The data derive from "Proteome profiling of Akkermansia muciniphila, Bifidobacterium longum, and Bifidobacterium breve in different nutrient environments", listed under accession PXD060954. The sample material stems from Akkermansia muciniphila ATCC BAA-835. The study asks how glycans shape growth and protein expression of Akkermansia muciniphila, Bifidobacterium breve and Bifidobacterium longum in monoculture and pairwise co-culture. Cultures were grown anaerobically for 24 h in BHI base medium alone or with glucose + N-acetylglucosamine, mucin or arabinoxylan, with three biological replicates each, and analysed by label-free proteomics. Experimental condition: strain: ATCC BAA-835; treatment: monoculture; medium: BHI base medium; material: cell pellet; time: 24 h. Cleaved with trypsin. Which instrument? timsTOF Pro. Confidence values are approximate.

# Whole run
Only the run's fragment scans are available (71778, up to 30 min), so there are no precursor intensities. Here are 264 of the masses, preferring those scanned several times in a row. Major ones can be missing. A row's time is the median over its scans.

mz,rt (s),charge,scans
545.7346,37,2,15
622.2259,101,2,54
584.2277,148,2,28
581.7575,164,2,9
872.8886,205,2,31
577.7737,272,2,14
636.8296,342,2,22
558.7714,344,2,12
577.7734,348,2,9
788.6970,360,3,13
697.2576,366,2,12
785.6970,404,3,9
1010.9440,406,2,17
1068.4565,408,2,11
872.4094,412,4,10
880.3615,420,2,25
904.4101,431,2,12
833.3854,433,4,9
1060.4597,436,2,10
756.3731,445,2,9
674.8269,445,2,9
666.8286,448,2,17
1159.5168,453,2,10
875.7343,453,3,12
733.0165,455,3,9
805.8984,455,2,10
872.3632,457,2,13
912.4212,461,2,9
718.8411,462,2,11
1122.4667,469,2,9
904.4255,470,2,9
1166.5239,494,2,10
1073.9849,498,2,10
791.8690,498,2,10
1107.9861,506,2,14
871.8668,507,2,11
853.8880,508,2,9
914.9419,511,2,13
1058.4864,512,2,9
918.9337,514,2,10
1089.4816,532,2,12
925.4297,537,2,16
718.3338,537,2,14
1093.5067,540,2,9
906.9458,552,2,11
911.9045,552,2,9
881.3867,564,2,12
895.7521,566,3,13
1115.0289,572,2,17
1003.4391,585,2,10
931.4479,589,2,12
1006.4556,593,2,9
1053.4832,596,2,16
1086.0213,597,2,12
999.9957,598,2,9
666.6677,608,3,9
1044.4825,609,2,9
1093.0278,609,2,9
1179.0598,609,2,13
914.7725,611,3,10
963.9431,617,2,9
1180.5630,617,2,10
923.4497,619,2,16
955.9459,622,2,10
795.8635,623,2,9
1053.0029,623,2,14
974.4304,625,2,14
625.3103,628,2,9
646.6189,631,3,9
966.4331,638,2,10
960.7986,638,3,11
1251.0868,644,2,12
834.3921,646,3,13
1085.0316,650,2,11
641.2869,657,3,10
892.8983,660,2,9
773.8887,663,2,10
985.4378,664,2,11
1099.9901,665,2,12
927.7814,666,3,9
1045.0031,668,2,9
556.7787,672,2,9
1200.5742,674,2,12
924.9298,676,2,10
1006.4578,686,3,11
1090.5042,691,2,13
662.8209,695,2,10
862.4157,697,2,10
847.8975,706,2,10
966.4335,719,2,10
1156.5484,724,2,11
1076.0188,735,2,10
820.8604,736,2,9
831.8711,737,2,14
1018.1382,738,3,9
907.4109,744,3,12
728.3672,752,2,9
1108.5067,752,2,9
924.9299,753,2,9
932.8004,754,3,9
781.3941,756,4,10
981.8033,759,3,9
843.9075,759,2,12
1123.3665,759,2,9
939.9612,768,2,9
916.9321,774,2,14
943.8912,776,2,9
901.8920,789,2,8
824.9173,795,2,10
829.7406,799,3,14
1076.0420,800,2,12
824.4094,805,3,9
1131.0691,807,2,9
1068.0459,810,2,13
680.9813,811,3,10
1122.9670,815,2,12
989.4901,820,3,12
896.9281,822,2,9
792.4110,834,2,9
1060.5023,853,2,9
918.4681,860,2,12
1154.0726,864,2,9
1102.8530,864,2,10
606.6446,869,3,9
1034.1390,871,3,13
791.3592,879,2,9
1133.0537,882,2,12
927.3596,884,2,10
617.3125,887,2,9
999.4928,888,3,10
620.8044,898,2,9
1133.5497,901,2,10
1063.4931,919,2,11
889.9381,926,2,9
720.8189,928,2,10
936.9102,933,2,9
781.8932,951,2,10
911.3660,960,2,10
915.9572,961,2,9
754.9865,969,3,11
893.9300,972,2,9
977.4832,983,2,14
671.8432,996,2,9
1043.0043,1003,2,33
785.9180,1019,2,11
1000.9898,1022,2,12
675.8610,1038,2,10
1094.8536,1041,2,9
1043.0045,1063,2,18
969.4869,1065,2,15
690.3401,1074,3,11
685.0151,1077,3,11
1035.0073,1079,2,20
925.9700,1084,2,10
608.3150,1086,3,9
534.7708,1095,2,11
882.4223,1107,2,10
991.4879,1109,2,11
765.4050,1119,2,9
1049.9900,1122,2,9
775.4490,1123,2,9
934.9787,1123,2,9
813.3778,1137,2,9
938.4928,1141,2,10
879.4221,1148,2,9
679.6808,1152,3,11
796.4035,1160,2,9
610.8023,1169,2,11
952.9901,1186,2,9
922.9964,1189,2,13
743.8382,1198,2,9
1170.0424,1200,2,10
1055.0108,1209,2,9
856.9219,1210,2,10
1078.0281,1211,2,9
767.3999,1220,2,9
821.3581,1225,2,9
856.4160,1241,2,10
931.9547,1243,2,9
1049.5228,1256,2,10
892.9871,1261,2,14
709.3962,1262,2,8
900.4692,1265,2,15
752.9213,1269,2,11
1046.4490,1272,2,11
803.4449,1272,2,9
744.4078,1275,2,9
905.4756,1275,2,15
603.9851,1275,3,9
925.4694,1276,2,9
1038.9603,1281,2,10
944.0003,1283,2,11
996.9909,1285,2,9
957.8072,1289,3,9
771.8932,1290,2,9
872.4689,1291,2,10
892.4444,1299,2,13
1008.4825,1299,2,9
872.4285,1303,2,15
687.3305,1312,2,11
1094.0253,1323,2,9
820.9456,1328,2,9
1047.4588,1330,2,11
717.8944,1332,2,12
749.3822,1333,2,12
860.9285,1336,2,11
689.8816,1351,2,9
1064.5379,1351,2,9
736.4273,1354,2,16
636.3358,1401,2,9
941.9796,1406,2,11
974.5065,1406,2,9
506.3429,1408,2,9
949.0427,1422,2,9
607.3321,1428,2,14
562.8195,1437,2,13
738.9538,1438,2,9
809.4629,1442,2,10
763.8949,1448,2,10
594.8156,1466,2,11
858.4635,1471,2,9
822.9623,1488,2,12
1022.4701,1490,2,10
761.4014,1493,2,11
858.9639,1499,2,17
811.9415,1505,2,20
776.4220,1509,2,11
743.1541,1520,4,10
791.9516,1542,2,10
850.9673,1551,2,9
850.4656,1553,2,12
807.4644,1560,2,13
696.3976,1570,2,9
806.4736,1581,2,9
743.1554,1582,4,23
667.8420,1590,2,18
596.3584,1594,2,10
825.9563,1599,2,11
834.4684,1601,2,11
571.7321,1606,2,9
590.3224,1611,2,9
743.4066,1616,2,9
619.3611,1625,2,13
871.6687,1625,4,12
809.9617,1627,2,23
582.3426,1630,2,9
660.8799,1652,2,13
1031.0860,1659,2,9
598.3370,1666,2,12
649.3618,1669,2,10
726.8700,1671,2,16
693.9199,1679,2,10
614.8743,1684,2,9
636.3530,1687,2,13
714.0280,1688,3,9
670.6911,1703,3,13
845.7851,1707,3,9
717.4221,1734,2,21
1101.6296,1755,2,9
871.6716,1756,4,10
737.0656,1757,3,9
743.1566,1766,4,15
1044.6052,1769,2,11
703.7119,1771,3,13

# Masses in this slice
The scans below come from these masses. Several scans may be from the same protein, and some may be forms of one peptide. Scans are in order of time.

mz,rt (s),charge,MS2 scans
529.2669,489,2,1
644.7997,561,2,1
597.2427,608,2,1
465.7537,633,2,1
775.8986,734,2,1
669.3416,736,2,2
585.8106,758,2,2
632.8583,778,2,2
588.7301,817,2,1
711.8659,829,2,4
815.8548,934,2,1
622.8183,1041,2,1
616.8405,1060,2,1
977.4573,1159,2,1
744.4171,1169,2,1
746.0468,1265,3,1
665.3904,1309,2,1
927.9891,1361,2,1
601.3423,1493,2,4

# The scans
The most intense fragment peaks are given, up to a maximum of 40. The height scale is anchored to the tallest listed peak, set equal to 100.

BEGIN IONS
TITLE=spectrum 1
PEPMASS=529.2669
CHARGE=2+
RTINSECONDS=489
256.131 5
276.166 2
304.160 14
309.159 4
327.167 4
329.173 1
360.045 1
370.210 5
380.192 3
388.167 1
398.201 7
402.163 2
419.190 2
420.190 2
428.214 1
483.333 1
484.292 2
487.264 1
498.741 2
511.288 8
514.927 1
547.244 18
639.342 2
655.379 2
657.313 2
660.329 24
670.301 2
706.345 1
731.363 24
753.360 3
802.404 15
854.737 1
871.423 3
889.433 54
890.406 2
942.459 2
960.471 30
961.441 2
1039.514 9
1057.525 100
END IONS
First choice: PASAALQDER 0.99
Fragment annotation: 256.13 b3, 304.16 y2, 309.16 b4-H2O, 327.17 b4, 370.21 a5, 380.19 b5-H2O, 398.20 b5, 402.16 y3-NH3, 419.19 y3, 428.21 ALQD internal, 511.29 b6, 547.24 y4, 639.34 b7, 660.33 y5, 731.36 y6, 802.40 y7, 871.42 y8-H2O, 889.43 y8, 942.46 y9-H2O, 960.47 y9, 1057.53 precursor

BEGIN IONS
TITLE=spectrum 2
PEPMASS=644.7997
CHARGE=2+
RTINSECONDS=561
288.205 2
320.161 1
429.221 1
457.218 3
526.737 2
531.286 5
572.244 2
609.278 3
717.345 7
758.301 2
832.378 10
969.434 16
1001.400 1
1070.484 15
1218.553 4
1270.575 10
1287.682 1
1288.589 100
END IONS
First choice: AFTHDADNELR 0.99
Fragment annotation: 288.21 y2, 320.16 b3, 429.22 a4, 457.22 b4, 526.74 y9-H2O^2, 531.29 y4, 572.24 b5, 609.28 y10^2, 717.35 y6, 758.30 b7, 832.38 y7, 969.43 y8, 1001.40 b9, 1070.48 y9, 1288.59 precursor

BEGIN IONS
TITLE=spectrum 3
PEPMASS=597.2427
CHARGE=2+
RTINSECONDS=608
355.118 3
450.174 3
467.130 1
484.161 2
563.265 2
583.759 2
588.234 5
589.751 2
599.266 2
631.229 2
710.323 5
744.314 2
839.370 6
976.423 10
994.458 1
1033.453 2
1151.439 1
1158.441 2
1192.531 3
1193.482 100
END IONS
First choice: C(cam)GHEFLC(cam)DR 0.99
Fragment annotation: 355.12 b3, 450.17 y3, 484.16 b4, 563.27 y4, 588.23 precursor-H2O^2, 631.23 b5, 710.32 y5, 744.31 b6, 839.37 y6, 976.42 y7, 1033.45 y8, 1193.48 precursor

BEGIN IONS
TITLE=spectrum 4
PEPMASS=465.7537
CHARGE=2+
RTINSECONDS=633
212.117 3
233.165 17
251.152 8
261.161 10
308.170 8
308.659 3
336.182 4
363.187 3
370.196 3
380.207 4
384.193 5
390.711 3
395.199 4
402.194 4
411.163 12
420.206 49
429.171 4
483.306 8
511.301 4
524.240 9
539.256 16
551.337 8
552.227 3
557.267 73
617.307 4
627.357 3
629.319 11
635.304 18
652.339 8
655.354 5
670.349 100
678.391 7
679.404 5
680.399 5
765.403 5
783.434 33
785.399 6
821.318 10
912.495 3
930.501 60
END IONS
First choice: FLLHGSEK 0.99
Fragment annotation: 233.17 a2, 261.16 b2, 308.17 LHG internal, 363.19 y3, 402.19 y4-H2O, 411.16 HGSE internal, 420.21 y4, 483.31 a4, 511.30 b4, 539.26 y5-H2O, 557.27 y5, 627.36 a6, 652.34 y6-H2O, 655.35 b6, 670.35 y6, 783.43 y7, 930.50 precursor

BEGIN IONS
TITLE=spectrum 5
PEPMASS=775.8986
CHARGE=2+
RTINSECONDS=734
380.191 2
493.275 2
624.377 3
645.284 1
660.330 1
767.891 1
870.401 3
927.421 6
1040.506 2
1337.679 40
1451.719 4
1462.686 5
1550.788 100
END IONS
First choice: VNPSLLGGHEEGSVR 0.90
Fragment annotation: 380.19 b4-H2O, 493.28 b5-H2O, 624.38 b6, 660.33 y13-H2O^2, 870.40 y8, 927.42 y9, 1040.51 y10, 1337.68 y13, 1451.72 y14, 1550.79 precursor

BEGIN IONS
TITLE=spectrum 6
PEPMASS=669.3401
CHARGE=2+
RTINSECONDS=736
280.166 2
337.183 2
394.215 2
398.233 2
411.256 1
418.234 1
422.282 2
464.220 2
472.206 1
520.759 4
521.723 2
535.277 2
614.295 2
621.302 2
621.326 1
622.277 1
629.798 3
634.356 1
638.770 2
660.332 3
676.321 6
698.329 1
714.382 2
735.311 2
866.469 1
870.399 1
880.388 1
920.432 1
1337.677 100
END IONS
First choice: PSLLGGHEEGSVR 0.90
Fragment annotation: 280.17 b3-H2O, 411.26 b4, 418.23 y4, 464.22 y9^2, 520.76 y10^2, 660.33 precursor-H2O^2, 676.32 y6, 870.40 y8, 920.43 b9, 1337.68 precursor

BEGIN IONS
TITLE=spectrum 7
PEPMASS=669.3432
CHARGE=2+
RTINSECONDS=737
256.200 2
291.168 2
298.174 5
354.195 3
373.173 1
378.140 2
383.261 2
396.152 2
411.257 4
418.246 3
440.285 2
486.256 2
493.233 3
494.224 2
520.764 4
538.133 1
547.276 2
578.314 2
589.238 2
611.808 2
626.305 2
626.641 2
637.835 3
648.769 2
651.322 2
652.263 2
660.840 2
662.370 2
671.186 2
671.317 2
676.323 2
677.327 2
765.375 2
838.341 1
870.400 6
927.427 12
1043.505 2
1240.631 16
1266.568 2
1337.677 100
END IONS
The same precursor as scan 6 and at about the same time. Recurring here: that scan's b4, y6, y8 and y10^2.
First choice: PSLLGGHEEGSVR 0.99
Fragment annotation: 298.17 b3, 373.17 EGSV internal, 378.14 HEE-H2O internal, 396.15 HEE internal, 411.26 b4, 418.25 y4, 520.76 y10^2, 547.28 y5, 611.81 y12-H2O^2, 660.84 precursor-NH3^2, 662.37 b7, 676.32 y6, 870.40 y8, 927.43 y9, 1240.63 y12, 1337.68 precursor

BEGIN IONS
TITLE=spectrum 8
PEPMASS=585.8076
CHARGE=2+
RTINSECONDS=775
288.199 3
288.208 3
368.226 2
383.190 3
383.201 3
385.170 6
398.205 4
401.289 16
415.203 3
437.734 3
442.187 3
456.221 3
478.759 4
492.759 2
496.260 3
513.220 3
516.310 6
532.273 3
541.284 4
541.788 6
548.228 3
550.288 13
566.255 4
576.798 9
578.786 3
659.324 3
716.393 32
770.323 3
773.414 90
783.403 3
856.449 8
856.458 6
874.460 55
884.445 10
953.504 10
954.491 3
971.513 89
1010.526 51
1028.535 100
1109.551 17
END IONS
First choice: AAGPTGEADIIR 0.99
Fragment annotation: 288.20 y2, 385.17 PTGE internal, 398.21 b5, 401.29 y3, 437.73 y8^2, 516.31 y4, 541.28 y11-H2O^2, 550.29 y11^2, 566.26 b7-H2O, 576.80 precursor-H2O^2, 716.39 y6, 770.32 b9, 773.41 y7, 856.45 y8-H2O, 874.46 y8, 953.50 y9-H2O, 954.49 y9-NH3, 971.51 y9, 1010.53 y10-H2O, 1028.54 y10

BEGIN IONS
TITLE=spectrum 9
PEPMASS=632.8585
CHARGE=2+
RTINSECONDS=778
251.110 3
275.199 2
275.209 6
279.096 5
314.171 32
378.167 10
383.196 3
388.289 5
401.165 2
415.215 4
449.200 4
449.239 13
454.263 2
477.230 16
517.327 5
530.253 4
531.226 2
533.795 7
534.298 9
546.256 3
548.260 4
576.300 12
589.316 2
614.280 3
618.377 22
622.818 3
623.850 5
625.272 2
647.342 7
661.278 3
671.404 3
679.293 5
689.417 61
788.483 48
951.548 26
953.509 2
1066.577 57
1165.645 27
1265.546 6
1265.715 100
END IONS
First choice: VVDYVATELKK 0.99
Fragment annotation: 275.21 y2, 279.10 DY internal, 314.17 b3, 378.17 VDY internal, 388.29 y3, 415.22 ATEL internal, 449.20 DYVA internal, 449.24 a4, 477.23 b4, 517.33 y4, 533.80 y9^2, 534.30 y9^2 isotope, 576.30 b5, 618.38 y5, 623.85 precursor-H2O^2, 647.34 b6, 671.40 y6-H2O, 689.42 y6, 788.48 y7, 951.55 y8, 1066.58 y9, 1165.65 y10

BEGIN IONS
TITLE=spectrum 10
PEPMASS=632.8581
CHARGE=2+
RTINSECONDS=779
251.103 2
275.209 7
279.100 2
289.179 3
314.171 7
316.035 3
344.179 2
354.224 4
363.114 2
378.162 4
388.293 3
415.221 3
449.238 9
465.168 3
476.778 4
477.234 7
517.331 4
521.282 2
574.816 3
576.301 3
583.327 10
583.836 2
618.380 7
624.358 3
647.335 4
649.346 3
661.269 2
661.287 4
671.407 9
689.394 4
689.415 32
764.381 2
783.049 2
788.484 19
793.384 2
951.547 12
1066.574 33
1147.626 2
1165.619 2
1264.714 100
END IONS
Same precursor as scan 9 and at about the same time. Shared peaks include scan 9's y2, y3, y4, y5, y6, y7, y8 and y9.
First choice: VVDYVATELKK 0.99
Fragment annotation: 275.21 y2, 314.17 b3, 344.18 TEL internal, 378.16 VDY internal, 388.29 y3, 449.24 a4, 477.23 b4, 517.33 y4, 574.82 y10-NH3^2, 576.30 b5, 583.33 y10^2, 618.38 y5, 647.34 b6, 671.41 y6-H2O, 689.42 y6, 788.48 y7, 951.55 y8, 1066.57 y9, 1147.63 y10-H2O, 1264.71 precursor

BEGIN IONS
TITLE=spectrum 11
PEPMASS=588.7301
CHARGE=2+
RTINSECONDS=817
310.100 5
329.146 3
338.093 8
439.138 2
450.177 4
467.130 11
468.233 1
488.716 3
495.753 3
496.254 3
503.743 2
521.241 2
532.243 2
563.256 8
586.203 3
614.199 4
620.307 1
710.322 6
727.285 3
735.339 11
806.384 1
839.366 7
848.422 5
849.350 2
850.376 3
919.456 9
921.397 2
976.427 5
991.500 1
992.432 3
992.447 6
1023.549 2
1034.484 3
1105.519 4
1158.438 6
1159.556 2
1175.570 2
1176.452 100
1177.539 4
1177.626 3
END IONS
Against scan 3, the neutral mass is about 17.03 Da lighter. Shared peaks include scan 3's y3, y4, y5, y6 and y7. Moved by the same mass: that scan's b3 to 338.09, b4 to 467.13, b5 to 614.20, b6 to 727.29.
First choice: C(pyrocam)GHEFLC(cam)DR 0.75; or anything else 0.25
Fragment annotation: 310.10 a3, 338.09 b3, 439.14 a4, 450.18 y3, 467.13 b4, 488.72 y7^2, 563.26 y4, 586.20 a5, 614.20 b5, 710.32 y5, 727.29 b6, 839.37 y6, 976.43 y7, 1176.45 precursor

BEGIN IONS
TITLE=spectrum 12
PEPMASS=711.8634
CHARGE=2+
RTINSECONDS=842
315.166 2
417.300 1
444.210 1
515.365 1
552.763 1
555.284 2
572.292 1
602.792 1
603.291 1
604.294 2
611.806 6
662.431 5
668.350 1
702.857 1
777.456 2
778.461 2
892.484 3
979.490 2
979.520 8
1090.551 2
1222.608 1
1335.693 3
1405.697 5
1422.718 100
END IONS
First choice: SLNESDDFVLKR 0.99
Fragment annotation: 315.17 b3, 444.21 b4, 515.37 y4, 602.79 y10-H2O^2, 603.29 y10-NH3^2, 611.81 y10^2, 662.43 y5, 668.35 y11^2, 702.86 precursor-H2O^2, 777.46 y6, 892.48 y7, 979.52 y8, 1090.55 y9-H2O, 1222.61 y10, 1335.69 y11, 1422.72 precursor

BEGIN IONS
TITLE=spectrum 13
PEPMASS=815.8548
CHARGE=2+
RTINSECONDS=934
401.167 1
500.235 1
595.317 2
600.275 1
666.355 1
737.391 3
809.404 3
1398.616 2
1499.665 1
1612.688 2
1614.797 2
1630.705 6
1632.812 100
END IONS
First choice: MTQSEDEPIFYDR 0.90
Fragment annotation: 600.28 y4, 1398.62 y11, 1499.67 y12, 1630.71 precursor

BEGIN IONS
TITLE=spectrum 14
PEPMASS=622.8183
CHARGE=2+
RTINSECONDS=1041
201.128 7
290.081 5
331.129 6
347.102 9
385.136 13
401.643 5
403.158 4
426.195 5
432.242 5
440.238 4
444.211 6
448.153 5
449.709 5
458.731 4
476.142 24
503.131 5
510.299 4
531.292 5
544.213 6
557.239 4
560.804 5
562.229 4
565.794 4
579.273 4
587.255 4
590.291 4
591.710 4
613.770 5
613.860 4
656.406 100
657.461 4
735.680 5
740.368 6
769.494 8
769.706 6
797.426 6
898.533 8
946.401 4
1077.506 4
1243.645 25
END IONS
First choice: ADC(cam)EIPASLIR 0.90
Fragment annotation: 290.08 C(cam)E internal, 347.10 b3, 476.14 b4, 656.41 y6, 769.49 y7, 898.53 y8

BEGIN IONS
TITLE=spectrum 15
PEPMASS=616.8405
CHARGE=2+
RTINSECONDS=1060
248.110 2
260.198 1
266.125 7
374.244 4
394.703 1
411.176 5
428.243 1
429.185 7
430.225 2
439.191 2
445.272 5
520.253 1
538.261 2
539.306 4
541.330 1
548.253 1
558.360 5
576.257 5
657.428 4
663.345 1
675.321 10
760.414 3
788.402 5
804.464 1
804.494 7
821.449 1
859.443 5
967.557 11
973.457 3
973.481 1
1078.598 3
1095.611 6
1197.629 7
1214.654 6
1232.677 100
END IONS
First choice: HQYFVLANLK 0.99
Fragment annotation: 248.11 b2-H2O, 260.20 y2, 266.13 b2, 374.24 y3, 394.70 b6^2, 411.18 b3-H2O, 428.24 y4-NH3, 429.19 b3, 430.23 b7^2, 445.27 y4, 538.26 QYFV internal, 541.33 y5-NH3, 558.36 y5, 576.26 b4, 657.43 y6, 675.32 b5, 760.41 a6, 788.40 b6, 804.49 y7, 859.44 b7, 967.56 y8, 973.48 b8, 1078.60 y9-NH3, 1095.61 y9, 1232.68 precursor

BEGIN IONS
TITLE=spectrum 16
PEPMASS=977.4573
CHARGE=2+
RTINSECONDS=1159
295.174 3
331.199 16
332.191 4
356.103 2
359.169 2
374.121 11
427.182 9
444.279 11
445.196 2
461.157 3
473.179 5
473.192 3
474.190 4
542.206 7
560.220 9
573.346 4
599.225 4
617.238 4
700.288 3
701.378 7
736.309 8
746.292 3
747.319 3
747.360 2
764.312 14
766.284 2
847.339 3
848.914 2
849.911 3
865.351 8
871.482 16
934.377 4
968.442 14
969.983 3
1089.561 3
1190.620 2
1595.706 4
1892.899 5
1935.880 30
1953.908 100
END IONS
First choice: EEDVSGFTSMGLEQLPSK 0.99
Fragment annotation: 331.20 y3, 356.10 b3-H2O, 374.12 b3, 444.28 y4, 445.20 a4, 473.19 b4, 542.21 b5-H2O, 560.22 b5, 599.23 b6-H2O, 617.24 b6, 701.38 y6, 746.29 b7-H2O, 764.31 b7, 847.34 b8-H2O, 865.35 b8, 871.48 y8, 934.38 b9-H2O, 968.44 precursor-H2O^2, 1089.56 y10, 1190.62 y11, 1953.91 precursor

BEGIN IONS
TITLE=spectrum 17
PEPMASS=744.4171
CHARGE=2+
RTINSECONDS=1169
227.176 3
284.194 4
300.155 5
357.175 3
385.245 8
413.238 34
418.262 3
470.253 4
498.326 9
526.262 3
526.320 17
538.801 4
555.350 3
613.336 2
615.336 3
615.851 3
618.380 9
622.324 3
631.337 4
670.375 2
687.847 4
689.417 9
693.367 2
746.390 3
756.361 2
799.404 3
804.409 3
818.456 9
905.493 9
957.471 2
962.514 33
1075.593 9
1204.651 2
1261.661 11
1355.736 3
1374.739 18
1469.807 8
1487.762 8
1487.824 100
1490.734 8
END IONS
First choice: ILGEIGSEASLSALK 0.99
Fragment annotation: 227.18 b2, 284.19 b3, 300.16 LGE internal, 357.18 GEIG internal, 385.25 a4, 413.24 b4, 418.26 y4, 498.33 a5, 526.32 b5, 618.38 y6, 622.32 y13-H2O^2, 631.34 y13^2, 670.38 b7, 689.42 y7, 799.40 b8, 818.46 y8, 905.49 y9, 957.47 b10, 962.51 y10, 1075.59 y11, 1204.65 y12, 1261.66 y13, 1374.74 y14, 1487.82 precursor

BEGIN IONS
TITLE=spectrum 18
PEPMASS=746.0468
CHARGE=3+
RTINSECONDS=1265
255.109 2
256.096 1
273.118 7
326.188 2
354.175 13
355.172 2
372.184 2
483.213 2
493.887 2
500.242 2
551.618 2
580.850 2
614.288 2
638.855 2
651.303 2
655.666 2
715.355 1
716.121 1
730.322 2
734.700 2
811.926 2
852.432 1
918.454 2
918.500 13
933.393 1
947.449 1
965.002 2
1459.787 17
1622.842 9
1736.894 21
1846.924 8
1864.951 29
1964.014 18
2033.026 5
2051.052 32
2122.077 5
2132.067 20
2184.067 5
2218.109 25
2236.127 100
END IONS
First choice: NASVQNYGAGDLKPLFSAIDR 0.90
Fragment annotation: 255.11 b3-H2O, 256.10 b3-NH3, 273.12 b3, 354.18 b4-H2O, 372.18 b4, 483.21 b5-NH3, 500.24 b5, 614.29 b6, 651.30 b13-NH3^2, 811.93 y15^2, 918.50 y8, 965.00 b19-H2O^2, 1459.79 y14, 1622.84 y15, 1736.89 y16, 1846.92 y17-H2O, 1864.95 y17, 1964.01 y18, 2033.03 y19-H2O, 2051.05 y19, 2122.08 y20, 2236.13 precursor

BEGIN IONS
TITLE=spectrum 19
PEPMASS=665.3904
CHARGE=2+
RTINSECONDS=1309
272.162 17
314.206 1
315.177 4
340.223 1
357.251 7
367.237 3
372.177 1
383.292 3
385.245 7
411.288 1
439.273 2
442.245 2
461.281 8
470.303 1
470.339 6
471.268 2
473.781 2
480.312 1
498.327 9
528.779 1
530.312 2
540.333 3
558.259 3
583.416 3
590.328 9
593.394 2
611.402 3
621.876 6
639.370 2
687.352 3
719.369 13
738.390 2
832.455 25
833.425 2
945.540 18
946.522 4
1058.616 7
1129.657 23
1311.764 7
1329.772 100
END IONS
First choice: SLALLLEEWKK 0.99
Fragment annotation: 272.16 b3, 357.25 a4, 367.24 b4-H2O, 372.18 LEE internal, 385.25 b4, 461.28 y3, 480.31 b5-H2O, 498.33 b5, 583.42 a6, 590.33 y4, 593.39 b6-H2O, 611.40 b6, 621.88 y10^2, 719.37 y5, 832.46 y6, 945.54 y7, 1058.62 y8, 1129.66 y9, 1329.77 precursor

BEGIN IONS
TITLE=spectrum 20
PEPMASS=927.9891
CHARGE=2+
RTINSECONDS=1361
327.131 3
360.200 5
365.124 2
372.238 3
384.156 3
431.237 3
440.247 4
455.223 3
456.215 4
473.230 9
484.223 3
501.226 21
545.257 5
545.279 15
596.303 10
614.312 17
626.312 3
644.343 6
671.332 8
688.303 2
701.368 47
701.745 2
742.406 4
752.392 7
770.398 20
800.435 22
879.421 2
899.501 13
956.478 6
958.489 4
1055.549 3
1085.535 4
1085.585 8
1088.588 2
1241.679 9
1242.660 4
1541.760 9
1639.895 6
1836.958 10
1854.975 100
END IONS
First choice: ESQGVLGVWVVGVNAANR 0.99
Fragment annotation: 327.13 b3-H2O, 360.20 y3, 384.16 b4-H2O, 431.24 y4, 501.23 b5, 545.28 y5, 596.30 b6-H2O, 614.31 b6, 644.34 y6, 671.33 b7, 701.37 y7, 742.41 a8, 752.39 b8-H2O, 770.40 b8, 800.44 y8, 899.50 y9, 956.48 b9, 1055.55 b10, 1085.59 y10, 1241.68 y12, 1854.98 precursor

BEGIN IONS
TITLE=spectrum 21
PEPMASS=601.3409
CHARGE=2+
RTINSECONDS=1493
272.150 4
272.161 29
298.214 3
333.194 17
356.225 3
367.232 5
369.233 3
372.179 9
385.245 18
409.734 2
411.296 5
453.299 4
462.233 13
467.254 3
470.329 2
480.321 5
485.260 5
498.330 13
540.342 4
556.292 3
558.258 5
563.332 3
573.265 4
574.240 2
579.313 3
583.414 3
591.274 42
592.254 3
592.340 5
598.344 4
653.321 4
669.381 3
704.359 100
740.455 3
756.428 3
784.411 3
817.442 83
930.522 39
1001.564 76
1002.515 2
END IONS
Against scan 19, this peptide measures about 128.10 Da lighter. Shared peaks include scan 19's b3, b4 and b5. Shifted by that mass: scan 19's y4 to 462.23 (y3 here), y5 to 591.27 (y4 here), y6 to 704.36 (y5 here), y7 to 817.44 (y6 here), y8 to 930.52 (y7 here).
First choice: SLALLLEEWK 0.99
Fragment annotation: 272.16 b3, 298.21 LAL internal, 333.19 y2, 367.23 b4-H2O, 385.25 b4, 411.30 LALL internal, 462.23 y3, 480.32 b5-H2O, 485.26 LLEE internal, 498.33 b5, 558.26 LEEW internal, 573.27 y4-H2O, 574.24 y4-NH3, 591.27 y4, 592.34 precursor-H2O^2, 704.36 y5, 740.46 b7, 817.44 y6, 930.52 y7, 1001.56 y8

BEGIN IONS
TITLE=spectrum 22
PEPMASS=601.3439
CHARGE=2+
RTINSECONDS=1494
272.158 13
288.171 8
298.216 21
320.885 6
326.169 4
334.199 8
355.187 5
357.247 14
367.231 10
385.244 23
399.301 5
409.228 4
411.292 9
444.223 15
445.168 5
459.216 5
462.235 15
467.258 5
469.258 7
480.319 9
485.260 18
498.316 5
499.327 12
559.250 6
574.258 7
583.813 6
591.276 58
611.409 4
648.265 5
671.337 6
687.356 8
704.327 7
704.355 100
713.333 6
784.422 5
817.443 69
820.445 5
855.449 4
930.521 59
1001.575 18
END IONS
The same precursor as scan 21 and at about the same time. Shared peaks include scan 21's b3, b4, y3, y4, y5, y6, y7 and y8.
First choice: SLALLLEEWK 0.99
Fragment annotation: 272.16 b3, 357.25 a4, 367.23 b4-H2O, 385.24 b4, 409.23 y6^2, 411.29 LALL internal, 444.22 y3-H2O, 445.17 EEW internal, 462.24 y3, 480.32 b5-H2O, 485.26 LLEE internal, 574.26 y4-NH3, 591.28 y4, 611.41 b6, 704.36 y5, 817.44 y6, 930.52 y7, 1001.58 y8

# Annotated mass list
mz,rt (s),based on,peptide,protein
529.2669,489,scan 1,PASAALQDER,HEAT repeat domain-containing protein (B2UNE6)
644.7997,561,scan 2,AFTHDADNELR,HEAT repeat domain-containing protein (B2UNE6)
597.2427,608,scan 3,C(cam)GHEFLC(cam)DR,HEAT repeat domain-containing protein (B2UNE6)
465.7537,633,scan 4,FLLHGSEK,HEAT repeat domain-containing protein (B2UNE6)
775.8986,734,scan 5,VNPSLLGGHEEGSVR,HEAT repeat domain-containing protein (B2UNE6)
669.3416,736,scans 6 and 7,PSLLGGHEEGSVR,HEAT repeat domain-containing protein (B2UNE6)
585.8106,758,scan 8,AAGPTGEADIIR,HEAT repeat domain-containing protein (B2UNE6)
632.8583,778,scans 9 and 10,VVDYVATELKK,HEAT repeat domain-containing protein (B2UNE6)
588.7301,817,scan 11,C(pyrocam)GHEFLC(cam)DR (uncertain),"HEAT repeat domain-containing protein (B2UNE6), if the peptide is right"
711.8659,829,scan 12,SLNESDDFVLKR,HEAT repeat domain-containing protein (B2UNE6)
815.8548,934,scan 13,MTQSEDEPIFYDR,HEAT repeat domain-containing protein (B2UNE6)
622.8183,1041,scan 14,ADC(cam)EIPASLIR,HEAT repeat domain-containing protein (B2UNE6)
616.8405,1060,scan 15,HQYFVLANLK,HEAT repeat domain-containing protein (B2UNE6)
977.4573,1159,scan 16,EEDVSGFTSMGLEQLPSK,HEAT repeat domain-containing protein (B2UNE6)
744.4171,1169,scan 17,ILGEIGSEASLSALK,HEAT repeat domain-containing protein (B2UNE6)
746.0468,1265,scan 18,NASVQNYGAGDLKPLFSAIDR,HEAT repeat domain-containing protein (B2UNE6)
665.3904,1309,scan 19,SLALLLEEWKK,HEAT repeat domain-containing protein (B2UNE6)
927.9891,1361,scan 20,ESQGVLGVWVVGVNAANR,HEAT repeat domain-containing protein (B2UNE6)
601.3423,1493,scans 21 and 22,SLALLLEEWK,HEAT repeat domain-containing protein (B2UNE6)

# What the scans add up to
- Scans 1, 2, 3, 4, 5, 6, 7, 8, 9, 10, 12, 13, 14, 15, 16, 17, 18, 19, 20, 21 and 22: 18 peptides of HEAT repeat domain-containing protein (Amuc_0420, B2UNE6). These scans cover residues 7-15, 141-194, 196-213, 223-235, 288-307, 376-405, 407-417, 428-451 and 456-481 of its 505 residues. Scan 11 may belong here too.